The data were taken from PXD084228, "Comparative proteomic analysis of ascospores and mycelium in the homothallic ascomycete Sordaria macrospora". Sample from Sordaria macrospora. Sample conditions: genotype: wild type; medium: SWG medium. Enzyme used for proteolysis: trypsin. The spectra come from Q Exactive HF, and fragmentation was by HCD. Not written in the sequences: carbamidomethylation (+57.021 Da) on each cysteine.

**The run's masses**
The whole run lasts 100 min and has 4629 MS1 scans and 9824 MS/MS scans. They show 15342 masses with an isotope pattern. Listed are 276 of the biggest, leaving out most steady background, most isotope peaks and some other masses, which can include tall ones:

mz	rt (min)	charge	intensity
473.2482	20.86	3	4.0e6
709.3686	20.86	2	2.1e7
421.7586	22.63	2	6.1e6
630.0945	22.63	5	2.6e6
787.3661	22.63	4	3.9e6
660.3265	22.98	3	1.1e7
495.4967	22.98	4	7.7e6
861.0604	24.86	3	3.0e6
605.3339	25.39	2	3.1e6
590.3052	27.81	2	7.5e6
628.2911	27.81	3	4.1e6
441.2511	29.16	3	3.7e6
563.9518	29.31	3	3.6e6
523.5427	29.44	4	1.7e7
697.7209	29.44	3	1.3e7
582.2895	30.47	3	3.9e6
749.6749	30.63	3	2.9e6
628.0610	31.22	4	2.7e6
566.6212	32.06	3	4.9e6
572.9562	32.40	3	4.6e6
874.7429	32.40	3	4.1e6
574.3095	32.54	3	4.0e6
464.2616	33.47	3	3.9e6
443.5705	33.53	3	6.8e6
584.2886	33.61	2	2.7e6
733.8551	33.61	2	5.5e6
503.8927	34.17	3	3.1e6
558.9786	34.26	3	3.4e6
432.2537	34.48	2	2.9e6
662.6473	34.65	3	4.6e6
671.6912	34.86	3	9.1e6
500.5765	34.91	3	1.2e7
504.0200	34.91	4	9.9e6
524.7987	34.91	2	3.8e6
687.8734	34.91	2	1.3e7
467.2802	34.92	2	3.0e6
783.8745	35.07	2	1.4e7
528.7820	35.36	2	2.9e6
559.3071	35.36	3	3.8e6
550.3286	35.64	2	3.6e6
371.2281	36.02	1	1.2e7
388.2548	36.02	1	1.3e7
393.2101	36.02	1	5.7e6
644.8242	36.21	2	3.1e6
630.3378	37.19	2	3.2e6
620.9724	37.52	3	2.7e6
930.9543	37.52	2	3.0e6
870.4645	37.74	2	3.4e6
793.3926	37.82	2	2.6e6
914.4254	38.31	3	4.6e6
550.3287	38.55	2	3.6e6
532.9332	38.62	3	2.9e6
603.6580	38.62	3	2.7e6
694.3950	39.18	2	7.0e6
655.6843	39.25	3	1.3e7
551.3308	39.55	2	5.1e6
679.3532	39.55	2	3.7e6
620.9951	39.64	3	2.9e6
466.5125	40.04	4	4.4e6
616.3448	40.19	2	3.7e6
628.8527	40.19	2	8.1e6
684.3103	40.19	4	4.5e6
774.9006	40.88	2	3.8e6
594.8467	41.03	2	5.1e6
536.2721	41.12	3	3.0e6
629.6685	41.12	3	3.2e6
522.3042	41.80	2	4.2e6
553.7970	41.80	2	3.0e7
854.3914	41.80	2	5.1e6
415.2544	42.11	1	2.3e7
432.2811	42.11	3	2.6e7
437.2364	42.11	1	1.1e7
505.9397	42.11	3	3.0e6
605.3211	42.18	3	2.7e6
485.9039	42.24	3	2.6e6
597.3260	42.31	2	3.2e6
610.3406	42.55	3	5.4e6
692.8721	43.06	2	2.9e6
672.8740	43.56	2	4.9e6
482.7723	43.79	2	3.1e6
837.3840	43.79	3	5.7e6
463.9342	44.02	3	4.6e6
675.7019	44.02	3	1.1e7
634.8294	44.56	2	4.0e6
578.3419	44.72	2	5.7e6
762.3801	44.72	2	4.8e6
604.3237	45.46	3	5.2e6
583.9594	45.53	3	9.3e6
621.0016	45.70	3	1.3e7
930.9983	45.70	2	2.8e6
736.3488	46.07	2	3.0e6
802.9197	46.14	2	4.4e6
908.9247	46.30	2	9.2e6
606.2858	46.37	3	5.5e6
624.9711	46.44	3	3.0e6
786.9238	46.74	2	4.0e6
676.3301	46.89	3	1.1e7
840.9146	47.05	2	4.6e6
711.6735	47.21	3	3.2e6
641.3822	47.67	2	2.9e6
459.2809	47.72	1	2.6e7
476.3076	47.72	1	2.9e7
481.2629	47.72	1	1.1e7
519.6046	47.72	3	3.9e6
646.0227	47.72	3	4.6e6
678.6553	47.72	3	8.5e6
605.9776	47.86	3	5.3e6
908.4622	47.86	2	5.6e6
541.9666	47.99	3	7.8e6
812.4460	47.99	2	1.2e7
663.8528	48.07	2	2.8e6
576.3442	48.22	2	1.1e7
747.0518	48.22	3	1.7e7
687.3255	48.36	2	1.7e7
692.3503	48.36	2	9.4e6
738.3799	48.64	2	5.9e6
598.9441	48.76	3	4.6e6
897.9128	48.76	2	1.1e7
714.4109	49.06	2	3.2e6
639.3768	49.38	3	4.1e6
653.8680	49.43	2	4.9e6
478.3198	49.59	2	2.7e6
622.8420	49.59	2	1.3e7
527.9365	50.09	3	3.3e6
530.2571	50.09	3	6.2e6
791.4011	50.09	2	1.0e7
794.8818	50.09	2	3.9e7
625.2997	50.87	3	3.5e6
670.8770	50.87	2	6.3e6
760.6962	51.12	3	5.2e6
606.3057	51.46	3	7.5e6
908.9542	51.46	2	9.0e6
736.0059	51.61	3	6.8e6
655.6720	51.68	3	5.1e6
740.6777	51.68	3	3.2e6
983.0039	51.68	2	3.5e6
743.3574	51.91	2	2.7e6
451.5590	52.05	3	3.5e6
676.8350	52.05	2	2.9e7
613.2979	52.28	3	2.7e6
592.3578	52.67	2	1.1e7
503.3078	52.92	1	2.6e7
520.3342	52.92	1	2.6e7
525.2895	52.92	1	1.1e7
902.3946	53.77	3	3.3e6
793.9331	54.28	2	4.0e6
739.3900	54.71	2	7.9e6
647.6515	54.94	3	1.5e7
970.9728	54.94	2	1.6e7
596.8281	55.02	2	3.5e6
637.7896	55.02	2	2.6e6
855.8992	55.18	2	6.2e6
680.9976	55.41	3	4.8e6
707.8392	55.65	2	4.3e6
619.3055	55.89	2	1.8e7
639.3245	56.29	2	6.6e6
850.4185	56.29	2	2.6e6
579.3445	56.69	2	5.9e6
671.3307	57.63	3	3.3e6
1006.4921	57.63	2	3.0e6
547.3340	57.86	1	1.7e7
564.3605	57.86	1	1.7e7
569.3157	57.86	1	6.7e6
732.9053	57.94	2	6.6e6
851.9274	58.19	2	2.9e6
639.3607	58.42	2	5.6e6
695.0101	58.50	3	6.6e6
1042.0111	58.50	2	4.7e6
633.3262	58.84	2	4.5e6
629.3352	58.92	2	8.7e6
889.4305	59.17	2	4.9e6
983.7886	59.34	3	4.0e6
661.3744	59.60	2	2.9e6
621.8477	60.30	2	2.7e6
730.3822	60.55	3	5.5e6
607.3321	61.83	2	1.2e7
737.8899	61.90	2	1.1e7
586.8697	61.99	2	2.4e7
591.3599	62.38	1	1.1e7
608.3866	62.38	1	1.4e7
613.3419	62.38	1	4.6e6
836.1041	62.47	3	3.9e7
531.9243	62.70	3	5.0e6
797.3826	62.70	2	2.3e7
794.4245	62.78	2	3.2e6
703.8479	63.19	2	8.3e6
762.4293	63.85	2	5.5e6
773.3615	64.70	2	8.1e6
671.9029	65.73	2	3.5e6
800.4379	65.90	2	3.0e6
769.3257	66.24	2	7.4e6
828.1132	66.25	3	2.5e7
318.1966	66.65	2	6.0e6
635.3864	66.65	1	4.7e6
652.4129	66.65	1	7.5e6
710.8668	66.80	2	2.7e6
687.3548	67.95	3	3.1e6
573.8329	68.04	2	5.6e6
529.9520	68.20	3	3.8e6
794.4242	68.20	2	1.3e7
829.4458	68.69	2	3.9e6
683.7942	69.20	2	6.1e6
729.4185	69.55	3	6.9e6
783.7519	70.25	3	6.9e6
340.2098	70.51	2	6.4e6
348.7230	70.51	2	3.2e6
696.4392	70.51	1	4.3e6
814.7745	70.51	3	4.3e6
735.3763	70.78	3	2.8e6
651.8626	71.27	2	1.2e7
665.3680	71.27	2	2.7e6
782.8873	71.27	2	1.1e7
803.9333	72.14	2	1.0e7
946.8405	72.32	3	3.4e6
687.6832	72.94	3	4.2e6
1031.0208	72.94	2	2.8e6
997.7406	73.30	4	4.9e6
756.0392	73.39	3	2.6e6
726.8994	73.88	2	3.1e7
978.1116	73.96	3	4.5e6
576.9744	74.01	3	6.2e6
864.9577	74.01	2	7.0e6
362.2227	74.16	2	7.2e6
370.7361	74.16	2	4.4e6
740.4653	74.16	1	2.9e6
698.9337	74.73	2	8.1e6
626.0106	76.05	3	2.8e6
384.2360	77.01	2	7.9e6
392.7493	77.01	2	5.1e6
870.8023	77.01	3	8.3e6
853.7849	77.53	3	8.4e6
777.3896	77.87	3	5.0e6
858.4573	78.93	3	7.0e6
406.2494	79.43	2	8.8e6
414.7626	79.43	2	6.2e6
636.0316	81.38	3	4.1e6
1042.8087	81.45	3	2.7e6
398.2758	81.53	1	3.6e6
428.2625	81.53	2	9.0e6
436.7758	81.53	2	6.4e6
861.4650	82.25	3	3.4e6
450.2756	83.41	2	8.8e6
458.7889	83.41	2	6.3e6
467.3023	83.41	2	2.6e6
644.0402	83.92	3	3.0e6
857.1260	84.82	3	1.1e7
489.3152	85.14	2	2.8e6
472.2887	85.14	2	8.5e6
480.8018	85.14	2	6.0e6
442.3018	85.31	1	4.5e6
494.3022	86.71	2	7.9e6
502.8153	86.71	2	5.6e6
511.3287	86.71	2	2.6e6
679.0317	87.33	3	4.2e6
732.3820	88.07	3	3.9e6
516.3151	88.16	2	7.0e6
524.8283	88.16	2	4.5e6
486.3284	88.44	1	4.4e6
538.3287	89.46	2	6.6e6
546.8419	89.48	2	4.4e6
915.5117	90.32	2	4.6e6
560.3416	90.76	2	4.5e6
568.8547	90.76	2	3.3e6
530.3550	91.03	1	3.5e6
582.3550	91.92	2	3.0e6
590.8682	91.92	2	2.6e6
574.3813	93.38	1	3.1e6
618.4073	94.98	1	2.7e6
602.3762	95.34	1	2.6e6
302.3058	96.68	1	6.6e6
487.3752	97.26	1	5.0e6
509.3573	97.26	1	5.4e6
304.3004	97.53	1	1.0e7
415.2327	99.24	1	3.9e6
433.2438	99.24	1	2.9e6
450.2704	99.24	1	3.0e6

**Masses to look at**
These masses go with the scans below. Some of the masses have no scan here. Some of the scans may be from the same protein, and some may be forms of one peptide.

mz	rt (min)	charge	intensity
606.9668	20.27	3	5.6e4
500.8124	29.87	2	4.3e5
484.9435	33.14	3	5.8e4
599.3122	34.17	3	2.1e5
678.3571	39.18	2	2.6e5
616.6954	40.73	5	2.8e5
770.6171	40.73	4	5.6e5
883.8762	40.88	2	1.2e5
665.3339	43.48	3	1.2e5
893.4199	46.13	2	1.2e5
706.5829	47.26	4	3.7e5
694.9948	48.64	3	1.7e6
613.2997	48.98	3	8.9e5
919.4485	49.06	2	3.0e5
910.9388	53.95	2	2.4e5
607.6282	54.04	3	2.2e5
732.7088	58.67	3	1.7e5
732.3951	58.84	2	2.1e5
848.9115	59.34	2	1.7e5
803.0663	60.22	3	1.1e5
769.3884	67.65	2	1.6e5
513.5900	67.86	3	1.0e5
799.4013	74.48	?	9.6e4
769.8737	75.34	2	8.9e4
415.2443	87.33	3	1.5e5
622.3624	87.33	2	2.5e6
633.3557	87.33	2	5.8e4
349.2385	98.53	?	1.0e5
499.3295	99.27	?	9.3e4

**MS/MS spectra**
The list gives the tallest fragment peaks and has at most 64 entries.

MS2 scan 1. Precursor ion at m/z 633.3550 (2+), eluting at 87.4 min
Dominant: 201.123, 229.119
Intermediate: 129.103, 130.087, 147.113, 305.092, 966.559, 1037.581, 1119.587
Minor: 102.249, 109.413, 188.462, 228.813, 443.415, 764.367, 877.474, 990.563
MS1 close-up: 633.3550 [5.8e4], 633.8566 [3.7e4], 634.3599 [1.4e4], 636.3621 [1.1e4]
Ranked matches: {"DLASLLEILEK plus a sodium ion in place of a proton (+21.982 Da), site not determined": "90%"}
From: Eukaryotic translation initiation factor 3 subunit C (NIP1, A0A8S8ZJD4)
Peak identities:
129.103,y1-H2O
130.087,y1-NH3
147.113,y1
201.123,a2
229.119,b2
764.367,b7
877.474,b8
966.559,y8
990.563,b9
1037.581,y9
1119.587,b10

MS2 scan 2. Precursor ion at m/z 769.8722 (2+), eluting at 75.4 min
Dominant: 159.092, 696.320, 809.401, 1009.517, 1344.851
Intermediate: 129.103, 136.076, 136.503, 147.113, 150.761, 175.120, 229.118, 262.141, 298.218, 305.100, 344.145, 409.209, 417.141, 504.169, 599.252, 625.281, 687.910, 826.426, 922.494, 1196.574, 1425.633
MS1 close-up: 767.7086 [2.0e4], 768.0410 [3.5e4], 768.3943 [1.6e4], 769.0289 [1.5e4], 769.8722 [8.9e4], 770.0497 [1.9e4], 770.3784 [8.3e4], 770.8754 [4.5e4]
Ranked matches: {"IN[Deamidated]DWSLIASEFDK": "99%"}
From: Eukaryotic translation initiation factor 3 subunit C (NIP1, A0A8S8ZJD4)
Peak identities:
129.103,y1-H2O
147.113,y1
159.092,Imm-W
229.118,b2
262.141,y2
344.145,b3
409.209,y3
417.141,int N[Deamidated]DW
504.169,int N[Deamidated]DWS
599.252,b5-H2O
625.281,y5
696.320,y6
809.401,y7
922.494,y8
1009.517,y9
1425.633,y12

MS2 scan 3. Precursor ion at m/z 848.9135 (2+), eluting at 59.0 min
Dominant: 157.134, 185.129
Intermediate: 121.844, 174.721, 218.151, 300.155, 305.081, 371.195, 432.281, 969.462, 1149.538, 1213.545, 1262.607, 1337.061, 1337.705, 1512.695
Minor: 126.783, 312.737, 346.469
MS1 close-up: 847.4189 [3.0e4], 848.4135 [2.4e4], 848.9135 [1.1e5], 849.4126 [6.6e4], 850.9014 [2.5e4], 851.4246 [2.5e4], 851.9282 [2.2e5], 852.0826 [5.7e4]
Ranked matches: {"AIADLEDFM[Oxidation]NETLAK": "90%"}
From: Eukaryotic translation initiation factor 3 subunit C (NIP1, A0A8S8ZJD4)
Peak identities:
157.134,a2
185.129,b2
218.151,y2
300.155,int IAD
371.195,b4
432.281,y4
1213.545,y10
1512.695,y13

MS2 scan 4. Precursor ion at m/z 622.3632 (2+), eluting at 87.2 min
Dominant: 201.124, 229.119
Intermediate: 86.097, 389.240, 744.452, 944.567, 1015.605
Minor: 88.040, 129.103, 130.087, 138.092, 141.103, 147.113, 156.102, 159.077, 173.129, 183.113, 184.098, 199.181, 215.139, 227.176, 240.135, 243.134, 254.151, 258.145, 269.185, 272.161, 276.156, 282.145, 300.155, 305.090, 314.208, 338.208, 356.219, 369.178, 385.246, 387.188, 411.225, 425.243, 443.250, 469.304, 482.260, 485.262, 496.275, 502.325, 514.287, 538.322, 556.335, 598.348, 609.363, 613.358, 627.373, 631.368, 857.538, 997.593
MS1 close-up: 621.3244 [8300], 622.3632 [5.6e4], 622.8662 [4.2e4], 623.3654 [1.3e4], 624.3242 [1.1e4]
Relative to scan 1, the neutral mass is about 21.98 Da lighter. Recurring here: scan 1's b2 and y1. Moved by the same mass: that scan's y8 to 944.567, y9 to 1015.605.
Ranked matches: {"DLASLLEILEK": "99%"}
From: Eukaryotic translation initiation factor 3 subunit C (NIP1, A0A8S8ZJD4)
Peak identities:
86.097,Imm-L/I
88.040,a1
129.103,y1-H2O
130.087,y1-NH3
147.113,y1
159.077,int AS
199.181,int LL-CO
201.124,a2
215.139,int LE-CO
227.176,int LL
229.119,b2
243.134,int LE
258.145,y2-H2O
272.161,a3
276.156,y2
282.145,b3-H2O
300.155,b3
314.208,int SLL
338.208,int LLE-H2O
356.219,int LLE
369.178,b4-H2O
385.246,int LASL
387.188,b4
389.240,y3
443.250,int SLLE
469.304,int LLEI
482.260,b5-H2O
485.262,int EILE
502.325,y4
556.335,y10-NH3²⁺
613.358,b6
631.368,y5
744.452,y6
857.538,y7
944.567,y8
997.593,y9-H2O
1015.605,y9

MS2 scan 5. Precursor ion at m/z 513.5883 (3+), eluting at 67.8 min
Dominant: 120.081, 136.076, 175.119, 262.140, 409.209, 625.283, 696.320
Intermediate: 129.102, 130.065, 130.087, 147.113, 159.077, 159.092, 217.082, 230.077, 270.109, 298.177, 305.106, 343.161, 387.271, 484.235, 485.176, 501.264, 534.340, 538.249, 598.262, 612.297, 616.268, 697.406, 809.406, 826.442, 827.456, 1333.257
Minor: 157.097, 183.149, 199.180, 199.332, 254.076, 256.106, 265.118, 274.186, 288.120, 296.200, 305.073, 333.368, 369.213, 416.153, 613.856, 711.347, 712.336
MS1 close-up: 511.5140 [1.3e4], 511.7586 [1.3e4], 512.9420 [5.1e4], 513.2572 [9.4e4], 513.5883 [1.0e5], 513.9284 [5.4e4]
Ranked matches: {"INDWSLIASEFDK as its M+1 isotope": "99%"}
From: Eukaryotic translation initiation factor 3 subunit C (NIP1, A0A8S8ZJD4)
Peak identities:
120.081,Imm-F
129.102,y1-H2O
130.087,y1-NH3
147.113,y1
159.077,int AS
159.092,Imm-W
217.082,int SE
230.077,int ND
262.140,y2
270.109,int ASE-H2O
288.120,int ASE
343.161,b3
409.209,y3
416.153,int NDW
538.249,y4
598.262,b5-H2O
616.268,b5
625.283,y5
696.320,y6
711.347,b6-H2O
712.336,b6-NH3
809.406,y7

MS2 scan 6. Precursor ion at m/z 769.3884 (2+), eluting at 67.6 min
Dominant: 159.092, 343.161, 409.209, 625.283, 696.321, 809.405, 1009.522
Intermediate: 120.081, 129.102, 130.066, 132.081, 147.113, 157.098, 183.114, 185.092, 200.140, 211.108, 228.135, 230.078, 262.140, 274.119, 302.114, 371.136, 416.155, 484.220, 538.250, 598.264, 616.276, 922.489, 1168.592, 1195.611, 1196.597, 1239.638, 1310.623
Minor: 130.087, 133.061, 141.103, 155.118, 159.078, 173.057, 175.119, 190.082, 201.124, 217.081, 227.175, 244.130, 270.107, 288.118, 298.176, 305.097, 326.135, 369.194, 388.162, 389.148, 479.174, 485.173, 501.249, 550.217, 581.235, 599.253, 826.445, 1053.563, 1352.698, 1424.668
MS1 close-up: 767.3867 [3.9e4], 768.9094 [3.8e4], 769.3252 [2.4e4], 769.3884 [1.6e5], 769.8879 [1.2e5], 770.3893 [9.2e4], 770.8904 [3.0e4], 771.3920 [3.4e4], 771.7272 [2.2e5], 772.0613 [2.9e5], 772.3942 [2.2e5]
Relative to scan 2, this peptide measures about 0.97 Da lighter. The peaks in common include that scan's y1, y2, y3, y5, y6, y7, y8 and y9. Shifted by that mass: that scan's y12 to 1424.668.
Ranked matches: {"INDWSLIASEFDK": "90%"}
From: Eukaryotic translation initiation factor 3 subunit C (NIP1, A0A8S8ZJD4)
Peak identities:
120.081,Imm-F
129.102,y1-H2O
130.087,y1-NH3
147.113,y1
159.078,int AS
159.092,Imm-W
183.114,int SL-H2O
200.140,a2
201.124,int SL
211.108,b2-NH3
217.081,int SE
227.175,int LI
228.135,b2
230.078,int ND
244.130,y2-H2O
262.140,y2
270.107,int ASE-H2O
274.119,int WS
288.118,int ASE
302.114,int DW
326.135,b3-NH3
343.161,b3
371.136,int DWS-H2O
389.148,int DWS
409.209,y3
416.155,int NDW
538.250,y4
598.264,b5-H2O
599.253,b5-NH3
616.276,b5
625.283,y5
696.321,y6
809.405,y7
922.489,y8
1009.522,y9
1195.611,y10
1310.623,y11
1424.668,y12

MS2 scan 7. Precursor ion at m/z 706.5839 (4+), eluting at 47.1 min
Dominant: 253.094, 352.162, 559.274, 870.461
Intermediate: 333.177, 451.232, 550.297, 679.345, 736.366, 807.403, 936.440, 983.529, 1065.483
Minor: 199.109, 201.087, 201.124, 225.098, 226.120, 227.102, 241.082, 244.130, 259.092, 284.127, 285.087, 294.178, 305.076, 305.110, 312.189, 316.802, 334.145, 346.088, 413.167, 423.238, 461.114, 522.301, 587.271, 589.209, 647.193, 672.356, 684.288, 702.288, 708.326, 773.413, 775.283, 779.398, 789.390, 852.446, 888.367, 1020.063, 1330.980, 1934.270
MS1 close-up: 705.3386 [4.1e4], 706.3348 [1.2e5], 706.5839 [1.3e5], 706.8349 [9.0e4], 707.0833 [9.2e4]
Ranked matches: {"DHVVVEGAEEWDDDDKLPTIPEGEK as its M+1 isotope": "99%"}
From: Eukaryotic translation initiation factor 3 subunit C (NIP1, A0A8S8ZJD4)
Peak identities:
199.109,int PT
201.087,int AE
225.098,a2
226.120,b4²⁺
227.102,int PE
241.082,int EE-H2O
244.130,int DK
253.094,b2
259.092,int EE
284.127,int PEG
333.177,y3
346.088,int DDD
352.162,b3
413.167,int PEGE
423.238,a4
451.232,b4
461.114,int DDDD
522.301,a5
550.297,b5
559.274,y5
672.356,y6
679.345,b6
736.366,b7
773.413,y7
789.390,b8-H2O
807.403,b8
852.446,y8-H2O
870.461,y8
936.440,b9
1065.483,b10

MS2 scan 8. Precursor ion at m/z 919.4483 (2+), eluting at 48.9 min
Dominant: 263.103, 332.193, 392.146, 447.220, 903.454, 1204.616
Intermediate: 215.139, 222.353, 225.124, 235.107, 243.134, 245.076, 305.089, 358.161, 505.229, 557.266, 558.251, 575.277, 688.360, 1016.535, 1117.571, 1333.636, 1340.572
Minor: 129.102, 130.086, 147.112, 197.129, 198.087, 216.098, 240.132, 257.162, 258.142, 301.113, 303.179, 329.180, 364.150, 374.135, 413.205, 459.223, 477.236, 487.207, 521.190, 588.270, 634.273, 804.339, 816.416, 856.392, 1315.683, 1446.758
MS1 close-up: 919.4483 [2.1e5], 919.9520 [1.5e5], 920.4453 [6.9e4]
Ranked matches: {"FDELESTISQIQN[Deamidated]GQK": "99%"}
From: Eukaryotic translation initiation factor 3 subunit C (NIP1, A0A8S8ZJD4)
Peak identities:
129.102,y1-H2O
130.086,y1-NH3
147.112,y1
197.129,int TI-H2O
198.087,int SQ-H2O
215.139,int TI
216.098,int SQ
225.124,int EL-H2O
235.107,a2
243.134,int EL
245.076,int DE
257.162,y2-H2O
258.142,y2-NH3
263.103,b2
301.113,int QN[Deamidated]G
329.180,int ISQ
332.193,y3
358.161,int DEL
364.150,a3
374.135,b3-H2O
392.146,b3
447.220,y4
477.236,a4
487.207,int DELE
505.229,b4
558.251,y5-NH3
575.277,y5
634.273,b5
688.360,y6
804.339,b7-H2O
816.416,y7
903.454,y8
1016.535,y9
1117.571,y10
1204.616,y11
1333.636,y12
1446.758,y13

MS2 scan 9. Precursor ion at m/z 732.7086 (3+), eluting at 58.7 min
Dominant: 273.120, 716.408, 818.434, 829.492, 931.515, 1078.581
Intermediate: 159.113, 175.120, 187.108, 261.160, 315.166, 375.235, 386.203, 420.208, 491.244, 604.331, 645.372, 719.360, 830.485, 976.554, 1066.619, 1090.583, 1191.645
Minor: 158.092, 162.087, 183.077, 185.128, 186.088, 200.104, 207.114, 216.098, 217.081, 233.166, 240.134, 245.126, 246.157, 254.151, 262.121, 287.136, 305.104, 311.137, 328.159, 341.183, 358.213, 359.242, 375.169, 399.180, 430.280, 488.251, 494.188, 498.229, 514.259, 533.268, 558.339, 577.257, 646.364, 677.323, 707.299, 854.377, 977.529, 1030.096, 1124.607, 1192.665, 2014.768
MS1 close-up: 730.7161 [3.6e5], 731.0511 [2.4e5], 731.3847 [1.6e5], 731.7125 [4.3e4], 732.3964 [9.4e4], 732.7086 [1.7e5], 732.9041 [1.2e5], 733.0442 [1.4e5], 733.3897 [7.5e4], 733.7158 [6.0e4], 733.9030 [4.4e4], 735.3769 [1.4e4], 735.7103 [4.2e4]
Ranked matches: {"SVQAQYNTDVNFIASQALAR": "99%"}
From: Pre-mRNA-splicing factor SYF1 (SMACR_03797, A0A8S9A7B1)
Peak identities:
158.092,y1-NH3
159.113,a2
175.120,y1
185.128,int IA
187.108,b2
200.104,int QA
216.098,int NT
217.081,int TD
233.166,int FI-CO
246.157,y2
261.160,int FI
262.121,int NF
287.136,int ASQ
315.166,b3
359.242,y3
386.203,b4
430.280,y4
494.188,int YNTD
514.259,b5
558.339,y5
645.372,y6
677.323,b6
716.408,y7
829.492,y8
976.554,y9
1090.583,y10
Probably co-isolated: SGQLFLVDLAGSEK [z=2] - b3 273.120, y4 420.208, y6 604.331, y7 719.360, y9 931.515, y10 1078.581

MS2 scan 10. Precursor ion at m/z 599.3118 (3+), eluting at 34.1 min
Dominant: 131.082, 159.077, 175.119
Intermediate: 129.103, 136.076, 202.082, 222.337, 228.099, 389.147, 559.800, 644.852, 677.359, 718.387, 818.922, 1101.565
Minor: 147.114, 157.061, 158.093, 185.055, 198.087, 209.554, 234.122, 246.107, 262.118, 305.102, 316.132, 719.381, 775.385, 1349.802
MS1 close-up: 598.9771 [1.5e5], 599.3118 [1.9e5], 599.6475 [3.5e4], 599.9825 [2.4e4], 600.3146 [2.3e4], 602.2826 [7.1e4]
Ranked matches: {"SASNFGLPSTRPIYER as its M+1 isotope": "90%"}
From: Pre-mRNA-splicing factor SYF1 (SMACR_03797, A0A8S9A7B1)
Peak identities:
131.082,a2
136.076,Imm-Y
158.093,y1-NH3
159.077,b2
175.119,y1
202.082,int SN
228.099,b3-H2O
234.122,int NF-CO
246.107,b3
262.118,int NF
559.800,y9²⁺
644.852,y11²⁺
677.359,y5
718.387,y12²⁺
818.922,y14²⁺
1101.565,y9-NH3

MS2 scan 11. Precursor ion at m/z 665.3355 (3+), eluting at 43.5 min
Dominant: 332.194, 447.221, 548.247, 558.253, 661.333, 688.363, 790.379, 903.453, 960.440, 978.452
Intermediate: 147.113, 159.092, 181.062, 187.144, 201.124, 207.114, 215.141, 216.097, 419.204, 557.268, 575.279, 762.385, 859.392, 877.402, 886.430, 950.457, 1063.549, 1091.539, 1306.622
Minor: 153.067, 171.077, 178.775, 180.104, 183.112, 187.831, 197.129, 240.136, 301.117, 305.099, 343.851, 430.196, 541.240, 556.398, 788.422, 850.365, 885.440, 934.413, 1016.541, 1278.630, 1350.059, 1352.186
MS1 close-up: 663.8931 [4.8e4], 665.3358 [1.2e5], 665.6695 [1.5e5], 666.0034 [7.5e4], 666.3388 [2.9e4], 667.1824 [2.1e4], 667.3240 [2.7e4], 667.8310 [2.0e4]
Relative to scan 8, the neutral mass is about 156.10 Da heavier. Shared peaks include that scan's y1, y3, y4, y5, y6, y8 and y9. Shifted by that mass: scan 8's b2 to 419.204 (b3 here), b3 to 548.247 (b4 here), b4 to 661.333 (b5 here), b5 to 790.379 (b6 here).
Ranked matches: {"RFDELESTISQIQN[Deamidated]GQK": "99%"}
From: Eukaryotic translation initiation factor 3 subunit C (NIP1, A0A8S8ZJD4)
Peak identities:
147.113,y1
183.112,int IS-H2O
187.144,int TI-CO
197.129,int TI-H2O
201.124,int IS
215.141,int TI
216.097,int SQ
301.117,int QN[Deamidated]G
332.194,y3
419.204,b3
430.196,y4-NH3
447.221,y4
548.247,b4
558.253,y5-NH3
575.279,y5
661.333,b5
688.363,y6
790.379,b6
859.392,b7-H2O
877.402,b7
885.440,y8-H2O
886.430,y8-NH3
903.453,y8
950.457,a8
960.440,b8-H2O
978.452,b8
1016.541,y9
1063.549,a9
1091.539,b9
1278.630,a11
1306.622,b11

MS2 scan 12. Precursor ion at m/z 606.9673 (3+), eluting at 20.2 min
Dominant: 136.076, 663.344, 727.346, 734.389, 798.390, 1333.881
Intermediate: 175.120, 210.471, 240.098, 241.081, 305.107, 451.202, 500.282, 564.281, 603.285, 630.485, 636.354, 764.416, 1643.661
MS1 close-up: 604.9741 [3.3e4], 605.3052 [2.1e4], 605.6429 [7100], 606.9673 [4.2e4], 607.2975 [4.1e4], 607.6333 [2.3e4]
Ranked matches: {"LQHGTVQEQAYIM[Oxidation]ER": "99%"}
From: Pre-mRNA-splicing factor SYF1 (SMACR_03797, A0A8S9A7B1)
Peak identities:
136.076,Imm-Y
175.120,y1
451.202,y3
564.281,y4
636.354,b6
727.346,y5
734.389,y6-CH4SO
764.416,b7
798.390,y6

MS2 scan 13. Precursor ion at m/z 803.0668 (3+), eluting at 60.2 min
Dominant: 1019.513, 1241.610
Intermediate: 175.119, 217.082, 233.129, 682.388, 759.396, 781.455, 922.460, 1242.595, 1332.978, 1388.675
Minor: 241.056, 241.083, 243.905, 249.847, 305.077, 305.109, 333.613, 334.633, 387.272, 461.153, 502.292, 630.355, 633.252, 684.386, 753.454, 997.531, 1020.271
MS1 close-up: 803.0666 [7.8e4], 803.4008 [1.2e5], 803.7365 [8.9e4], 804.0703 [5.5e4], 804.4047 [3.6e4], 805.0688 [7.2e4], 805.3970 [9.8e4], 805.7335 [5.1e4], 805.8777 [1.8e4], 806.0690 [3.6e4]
Ranked matches: {"RPDLSLVSEEDFPYEQDIVR": "99%"}
From: Pre-mRNA-splicing factor SYF1 (SMACR_03797, A0A8S9A7B1)
Peak identities:
175.119,y1
217.082,int SE
233.129,b4-NH3²⁺
387.272,y3
461.153,int SEED
502.292,y4
630.355,y5
633.252,int PYEQD
682.388,b6
759.396,y6
781.455,b7
922.460,y7
997.531,b9
1019.513,y8
1241.610,b11
1388.675,b12

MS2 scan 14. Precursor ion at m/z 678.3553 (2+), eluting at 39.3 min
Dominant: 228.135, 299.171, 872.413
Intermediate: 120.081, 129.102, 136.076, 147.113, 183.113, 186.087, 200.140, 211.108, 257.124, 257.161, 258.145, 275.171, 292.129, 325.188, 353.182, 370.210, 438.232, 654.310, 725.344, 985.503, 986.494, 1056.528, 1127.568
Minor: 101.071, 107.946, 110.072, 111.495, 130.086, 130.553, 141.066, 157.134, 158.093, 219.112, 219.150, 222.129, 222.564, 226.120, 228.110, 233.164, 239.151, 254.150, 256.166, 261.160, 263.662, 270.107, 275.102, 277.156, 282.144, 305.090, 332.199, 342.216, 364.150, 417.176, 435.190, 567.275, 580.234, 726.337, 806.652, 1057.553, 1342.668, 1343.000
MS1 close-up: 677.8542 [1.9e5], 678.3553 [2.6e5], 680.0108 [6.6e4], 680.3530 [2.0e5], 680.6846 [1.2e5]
Ranked matches: {"LNAAIFASEYQK as its M+1 isotope": "99%"}
From: Pre-mRNA-splicing factor SYF1 (SMACR_03797, A0A8S9A7B1)
Peak identities:
101.071,Imm-Q
120.081,Imm-F
129.102,y1-H2O
130.086,y1-NH3
136.076,Imm-Y
147.113,y1
158.093,int NA-CO
186.087,int NA
200.140,a2
211.108,b2-NH3
219.112,int FA
228.135,b2
233.164,int IF-CO
256.166,int AAI
257.124,int NAA
257.161,y2-H2O
258.145,y2-NH3
261.160,int IF
275.171,y2
282.144,b3-NH3
292.129,int YQ
299.171,b3
353.182,b4-NH3
370.210,b4
435.190,int FASE
438.232,y3
567.275,y4
654.310,y5
725.344,y6
872.413,y7
985.503,y8
1056.528,y9
1127.568,y10

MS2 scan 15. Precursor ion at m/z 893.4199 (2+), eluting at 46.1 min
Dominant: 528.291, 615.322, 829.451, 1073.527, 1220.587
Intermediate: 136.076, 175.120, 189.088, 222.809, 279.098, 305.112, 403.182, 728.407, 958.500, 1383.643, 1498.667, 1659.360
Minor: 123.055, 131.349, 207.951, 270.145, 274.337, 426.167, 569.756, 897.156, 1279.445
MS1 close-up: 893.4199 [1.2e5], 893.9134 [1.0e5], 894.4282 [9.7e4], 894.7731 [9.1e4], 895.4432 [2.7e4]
Ranked matches: {"STVDYFDETLSPQQR": "99%"}
From: Pre-mRNA-splicing factor SYF1 (SMACR_03797, A0A8S9A7B1)
Peak identities:
136.076,Imm-Y
175.120,y1
189.088,b2
270.145,b3-H2O
279.098,int DY
403.182,b4
426.167,int DYF
528.291,y4
615.322,y5
728.407,y6
829.451,y7
958.500,y8
1073.527,y9
1220.587,y10
1383.643,y11
1498.667,y12

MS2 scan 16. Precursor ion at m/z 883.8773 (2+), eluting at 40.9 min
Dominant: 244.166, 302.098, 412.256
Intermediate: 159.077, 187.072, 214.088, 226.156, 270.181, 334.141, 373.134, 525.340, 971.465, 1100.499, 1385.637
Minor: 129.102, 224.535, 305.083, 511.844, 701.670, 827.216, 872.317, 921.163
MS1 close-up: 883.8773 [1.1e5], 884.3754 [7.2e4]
Ranked matches: {"DADAFM[Oxidation]ESDDEIPAPK": "99%"}
From: Eukaryotic translation initiation factor 3 subunit C (NIP1, A0A8S8ZJD4)
Peak identities:
129.102,y1-H2O
159.077,a2
187.072,b2
226.156,y2-H2O
244.166,y2
302.098,b3
334.141,int DAF
373.134,b4
412.256,y4
525.340,y5
971.465,y9

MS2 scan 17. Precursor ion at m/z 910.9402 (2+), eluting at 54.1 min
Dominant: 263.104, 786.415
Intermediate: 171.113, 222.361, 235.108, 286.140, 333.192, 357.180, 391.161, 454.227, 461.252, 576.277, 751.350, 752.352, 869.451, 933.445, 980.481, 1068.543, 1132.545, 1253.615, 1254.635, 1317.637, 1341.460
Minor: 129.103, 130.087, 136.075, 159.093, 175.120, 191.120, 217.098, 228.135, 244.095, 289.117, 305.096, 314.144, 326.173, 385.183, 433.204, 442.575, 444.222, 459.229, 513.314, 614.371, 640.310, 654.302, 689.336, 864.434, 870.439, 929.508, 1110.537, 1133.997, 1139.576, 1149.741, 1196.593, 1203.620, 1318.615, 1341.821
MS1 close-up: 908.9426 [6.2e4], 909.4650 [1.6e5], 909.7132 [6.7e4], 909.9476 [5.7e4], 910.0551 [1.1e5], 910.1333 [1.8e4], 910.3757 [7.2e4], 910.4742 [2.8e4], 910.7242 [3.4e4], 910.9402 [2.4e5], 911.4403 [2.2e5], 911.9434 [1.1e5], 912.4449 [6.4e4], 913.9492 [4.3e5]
Ranked matches: {"FDLGAGGAAQM[Oxidation]PLDQWK": "99%"}
From: Eukaryotic translation initiation factor 3 subunit C (NIP1, A0A8S8ZJD4)
Peak identities:
129.103,y1-H2O
130.087,y1-NH3
159.093,Imm-W
171.113,int LG
235.108,a2
244.095,int DQ
263.104,b2
286.140,int DLG
326.173,int PLD
333.192,y2
357.180,int LDQ
433.204,b4
444.222,y3-NH3
454.227,int PLDQ
461.252,y3
576.277,y4
640.310,int PLDQW
689.336,b8
786.415,y6
869.451,y7-CH4SO
933.445,y7
1068.543,y9-CH4SO
1132.545,y9
1317.637,y12

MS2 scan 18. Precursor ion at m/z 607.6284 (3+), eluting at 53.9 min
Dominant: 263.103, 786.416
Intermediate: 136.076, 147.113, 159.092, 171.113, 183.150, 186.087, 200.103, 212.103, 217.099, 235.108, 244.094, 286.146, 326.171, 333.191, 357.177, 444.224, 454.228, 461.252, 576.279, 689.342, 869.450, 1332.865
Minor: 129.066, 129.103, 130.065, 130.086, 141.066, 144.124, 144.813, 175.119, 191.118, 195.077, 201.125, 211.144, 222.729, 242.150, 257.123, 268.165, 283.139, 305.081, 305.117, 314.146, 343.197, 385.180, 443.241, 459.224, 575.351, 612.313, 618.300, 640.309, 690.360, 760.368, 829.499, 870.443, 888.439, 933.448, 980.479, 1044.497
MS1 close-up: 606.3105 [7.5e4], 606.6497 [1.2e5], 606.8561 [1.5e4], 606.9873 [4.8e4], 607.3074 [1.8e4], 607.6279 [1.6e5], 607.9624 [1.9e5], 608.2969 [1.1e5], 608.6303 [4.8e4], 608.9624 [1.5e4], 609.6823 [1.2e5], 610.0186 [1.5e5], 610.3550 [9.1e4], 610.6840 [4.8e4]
Same neutral mass as scan 17, at another charge and at about the same time. Shared peaks include that scan's b2, y2, y3, y4, y6 and y7.
Ranked matches: {"FDLGAGGAAQM[Oxidation]PLDQWK": "99%"}
From: Eukaryotic translation initiation factor 3 subunit C (NIP1, A0A8S8ZJD4)
Peak identities:
129.066,int GA
129.103,y1-H2O
130.086,y1-NH3
147.113,y1
159.092,Imm-W
171.113,int LG
183.150,int PL-CO
186.087,int GAG
200.103,int AQ
211.144,int PL
235.108,a2
242.150,int LGA
244.094,int DQ
257.123,int AGGA
263.103,b2
326.171,int PLD
333.191,y2
357.177,int LDQ
443.241,y3-H2O
444.224,y3-NH3
454.228,int PLDQ
461.252,y3
576.279,y4
640.309,int PLDQW
760.368,b9
786.416,y6
869.450,y7-CH4SO
933.448,y7

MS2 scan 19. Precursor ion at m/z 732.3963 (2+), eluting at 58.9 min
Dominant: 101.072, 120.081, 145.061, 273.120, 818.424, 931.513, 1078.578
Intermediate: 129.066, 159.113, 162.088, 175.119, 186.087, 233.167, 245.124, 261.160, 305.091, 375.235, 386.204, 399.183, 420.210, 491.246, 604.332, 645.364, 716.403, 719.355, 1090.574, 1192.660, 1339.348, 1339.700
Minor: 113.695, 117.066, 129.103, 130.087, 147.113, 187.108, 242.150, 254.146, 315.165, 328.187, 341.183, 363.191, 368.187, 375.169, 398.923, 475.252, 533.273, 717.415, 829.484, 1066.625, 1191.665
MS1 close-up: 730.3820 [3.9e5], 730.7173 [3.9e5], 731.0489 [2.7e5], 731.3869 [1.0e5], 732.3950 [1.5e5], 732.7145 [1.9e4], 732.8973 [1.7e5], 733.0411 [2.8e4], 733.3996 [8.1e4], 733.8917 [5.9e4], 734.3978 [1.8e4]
Ranked matches: {"SGQLFLVDLAGSEK": "99%"}
From: Kinesin-like protein (SMACR_04781, A0A8S9A8R2)
Peak identities:
101.072,Imm-Q
117.066,a2
120.081,Imm-F
129.066,int AG
129.103,y1-H2O
130.087,y1-NH3
145.061,b2
147.113,y1
186.087,int GQ
233.167,int LF-CO
242.150,int QL
245.124,a3
261.160,int LF
273.120,b3
328.187,int LVD
363.191,y3
386.204,b4
420.210,y4
491.246,y5
533.273,b5
604.332,y6
719.355,y7
818.424,y8
931.513,y9
1078.578,y10
1191.665,y11

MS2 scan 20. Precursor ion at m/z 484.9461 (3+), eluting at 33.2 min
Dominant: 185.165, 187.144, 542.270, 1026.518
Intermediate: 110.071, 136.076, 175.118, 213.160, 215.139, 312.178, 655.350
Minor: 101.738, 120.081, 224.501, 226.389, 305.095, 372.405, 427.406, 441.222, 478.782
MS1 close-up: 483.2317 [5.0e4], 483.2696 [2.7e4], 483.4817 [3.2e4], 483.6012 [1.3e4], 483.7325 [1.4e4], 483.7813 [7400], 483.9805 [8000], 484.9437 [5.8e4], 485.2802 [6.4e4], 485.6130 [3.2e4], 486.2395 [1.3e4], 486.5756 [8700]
Ranked matches: {"VLTITGNVLTEHR": "99%"}
From: ATP-dependent DNA helicase II subunit 2 (SMACR_00164, A0A8S8ZHS4)
Peak identities:
110.071,Imm-H
175.118,y1
185.165,a2
187.144,int LT-CO
213.160,b2
215.139,int LT
312.178,y2
441.222,y3
542.270,y4
655.350,y5
1026.518,y9

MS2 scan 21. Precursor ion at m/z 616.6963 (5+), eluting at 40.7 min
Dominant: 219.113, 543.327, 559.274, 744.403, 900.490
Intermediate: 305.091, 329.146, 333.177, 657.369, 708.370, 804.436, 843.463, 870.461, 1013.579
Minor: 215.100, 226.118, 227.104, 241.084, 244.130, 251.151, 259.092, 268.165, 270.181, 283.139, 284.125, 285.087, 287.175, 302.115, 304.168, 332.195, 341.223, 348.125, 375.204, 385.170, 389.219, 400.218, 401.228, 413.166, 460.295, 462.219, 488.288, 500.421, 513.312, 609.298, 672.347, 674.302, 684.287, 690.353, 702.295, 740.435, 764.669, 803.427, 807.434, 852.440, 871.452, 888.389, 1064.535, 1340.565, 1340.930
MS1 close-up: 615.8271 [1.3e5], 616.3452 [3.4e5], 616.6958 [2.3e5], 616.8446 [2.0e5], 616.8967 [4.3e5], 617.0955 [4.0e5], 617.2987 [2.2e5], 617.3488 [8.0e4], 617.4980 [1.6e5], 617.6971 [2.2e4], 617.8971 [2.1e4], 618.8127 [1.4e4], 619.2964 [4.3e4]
Ranked matches: {"EKDHVVVEGAEEWDDDDKLPTIPEGEK": "90%"}
From: Eukaryotic translation initiation factor 3 subunit C (NIP1, A0A8S8ZJD4)
Peak identities:
284.125,int PEG
333.177,y3
413.166,int PEGE
462.219,y4
559.274,y5
609.298,b5
690.353,b6-H2O
708.370,b6
807.434,b7
852.440,y8-H2O
870.461,y8
1064.535,b10
Probably co-isolated: FALGVSNPSALR [z=2] - b2 219.113, b3 332.195, b4 389.219, b5 488.288, y5 543.327, y6 657.369, y7 744.403, y8 843.463, y9 900.490, y10 1013.579

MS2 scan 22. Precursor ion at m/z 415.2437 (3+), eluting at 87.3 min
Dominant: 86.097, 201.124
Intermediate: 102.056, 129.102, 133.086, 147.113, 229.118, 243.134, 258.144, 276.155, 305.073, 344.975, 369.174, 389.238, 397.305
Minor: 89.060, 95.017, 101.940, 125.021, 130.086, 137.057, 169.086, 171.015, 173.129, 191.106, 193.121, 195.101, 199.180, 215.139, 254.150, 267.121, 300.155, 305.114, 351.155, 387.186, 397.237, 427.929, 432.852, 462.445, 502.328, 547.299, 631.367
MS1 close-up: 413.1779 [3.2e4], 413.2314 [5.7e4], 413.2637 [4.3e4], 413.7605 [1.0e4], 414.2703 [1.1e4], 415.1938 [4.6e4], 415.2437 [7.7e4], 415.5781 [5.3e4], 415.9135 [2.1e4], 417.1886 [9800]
The same neutral mass as scan 4, at another charge and at about the same time. The peaks in common include that scan's b2, b3, b4, y1, y2, y3, y4 and y5.
Ranked matches: {"DLASLLEILEK": "99%"}
From: Eukaryotic translation initiation factor 3 subunit C (NIP1, A0A8S8ZJD4)
Peak identities:
86.097,Imm-L/I
102.056,Imm-E
129.102,y1-H2O
130.086,y1-NH3
147.113,y1
201.124,a2
215.139,int LE-CO
229.118,b2
243.134,int LE
258.144,y2-H2O
276.155,y2
300.155,b3
369.174,b4-H2O
387.186,b4
389.238,y3
502.328,y4
631.367,y5

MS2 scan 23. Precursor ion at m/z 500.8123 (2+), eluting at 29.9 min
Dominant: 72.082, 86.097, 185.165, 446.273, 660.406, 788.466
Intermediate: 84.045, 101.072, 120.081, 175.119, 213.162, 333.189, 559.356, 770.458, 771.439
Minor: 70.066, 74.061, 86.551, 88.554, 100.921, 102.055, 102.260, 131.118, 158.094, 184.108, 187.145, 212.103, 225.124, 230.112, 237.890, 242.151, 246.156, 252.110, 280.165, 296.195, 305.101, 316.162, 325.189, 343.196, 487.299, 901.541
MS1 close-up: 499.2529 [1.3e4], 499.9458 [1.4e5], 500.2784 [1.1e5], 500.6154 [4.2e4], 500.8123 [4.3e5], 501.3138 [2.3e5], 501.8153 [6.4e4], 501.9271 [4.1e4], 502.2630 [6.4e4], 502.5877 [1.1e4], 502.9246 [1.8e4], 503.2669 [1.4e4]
Ranked matches: {"VLQTLISAR": "99%"}
From: Eukaryotic translation initiation factor 3 subunit C (NIP1, A0A8S8ZJD4)
Peak identities:
72.082,Imm-V
74.061,Imm-T
84.045,Imm-Q-NH3
86.097,Imm-L/I
101.072,Imm-Q
158.094,y1-NH3
175.119,y1
185.165,a2
212.103,int QT-H2O
213.162,b2
230.112,int QT
242.151,int LQ
246.156,y2
316.162,y3-NH3
325.189,int LQT-H2O
333.189,y3
343.196,int LQT
446.273,y4
559.356,y5
660.406,y6
770.458,y7-H2O
771.439,y7-NH3
788.466,y7
901.541,y8

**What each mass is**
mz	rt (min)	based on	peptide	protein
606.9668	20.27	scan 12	LQHGTVQEQAYIM[Oxidation]ER	Pre-mRNA-splicing factor SYF1 (A0A8S9A7B1)
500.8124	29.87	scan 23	VLQTLISAR	NIP1
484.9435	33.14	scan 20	VLTITGNVLTEHR	ATP-dependent DNA helicase II subunit 2 (A0A8S8ZHS4)
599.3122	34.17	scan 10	SASNFGLPSTRPIYER as its M+1 isotope	Pre-mRNA-splicing factor SYF1 (A0A8S9A7B1)
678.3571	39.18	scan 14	LNAAIFASEYQK as its M+1 isotope	Pre-mRNA-splicing factor SYF1 (A0A8S9A7B1)
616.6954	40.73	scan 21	EKDHVVVEGAEEWDDDDKLPTIPEGEK	NIP1
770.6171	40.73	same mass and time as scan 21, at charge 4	EKDHVVVEGAEEWDDDDKLPTIPEGEK	NIP1
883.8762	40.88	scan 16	DADAFM[Oxidation]ESDDEIPAPK	NIP1
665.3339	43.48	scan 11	RFDELESTISQIQN[Deamidated]GQK	NIP1
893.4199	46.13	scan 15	STVDYFDETLSPQQR	Pre-mRNA-splicing factor SYF1 (A0A8S9A7B1)
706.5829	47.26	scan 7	DHVVVEGAEEWDDDDKLPTIPEGEK as its M+1 isotope	NIP1
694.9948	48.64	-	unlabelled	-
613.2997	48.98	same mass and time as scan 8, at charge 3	FDELESTISQIQN[Deamidated]GQK	NIP1
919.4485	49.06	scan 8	FDELESTISQIQN[Deamidated]GQK	NIP1
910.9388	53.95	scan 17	FDLGAGGAAQM[Oxidation]PLDQWK	NIP1
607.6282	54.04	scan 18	FDLGAGGAAQM[Oxidation]PLDQWK	NIP1
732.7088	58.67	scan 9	SVQAQYNTDVNFIASQALAR	Pre-mRNA-splicing factor SYF1 (A0A8S9A7B1)
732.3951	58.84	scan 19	SGQLFLVDLAGSEK	Kinesin-like protein (A0A8S9A8R2)
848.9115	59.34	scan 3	AIADLEDFM[Oxidation]NETLAK	NIP1
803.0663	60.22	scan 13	RPDLSLVSEEDFPYEQDIVR	Pre-mRNA-splicing factor SYF1 (A0A8S9A7B1)
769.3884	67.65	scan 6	INDWSLIASEFDK	NIP1
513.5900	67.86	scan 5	INDWSLIASEFDK as its M+1 isotope	NIP1
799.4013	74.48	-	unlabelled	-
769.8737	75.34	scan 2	IN[Deamidated]DWSLIASEFDK	NIP1
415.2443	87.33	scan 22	DLASLLEILEK	NIP1
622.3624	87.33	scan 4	DLASLLEILEK	NIP1
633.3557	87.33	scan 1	DLASLLEILEK plus a sodium ion in place of a proton (+21.982 Da), site not determined	NIP1
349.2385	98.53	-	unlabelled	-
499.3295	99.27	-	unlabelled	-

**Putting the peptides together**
- Scans 1, 2, 3, 4, 5, 6, 7, 8, 11, 16, 17, 18, 21, 22 and 23: 10 peptides of Eukaryotic translation initiation factor 3 subunit C (NIP1, A0A8S8ZJD4). These scans cover residues 102-131, 152-166, 206-221, 306-331 and 336-373 of its 876 residues.
- Scans 9, 10, 12, 13, 14 and 15: 6 peptides of Pre-mRNA-splicing factor SYF1 (SMACR_03797, A0A8S9A7B1). These scans cover residues 11-30, 46-60, 86-97, 477-491, 649-664 and 739-758 of its 828 residues.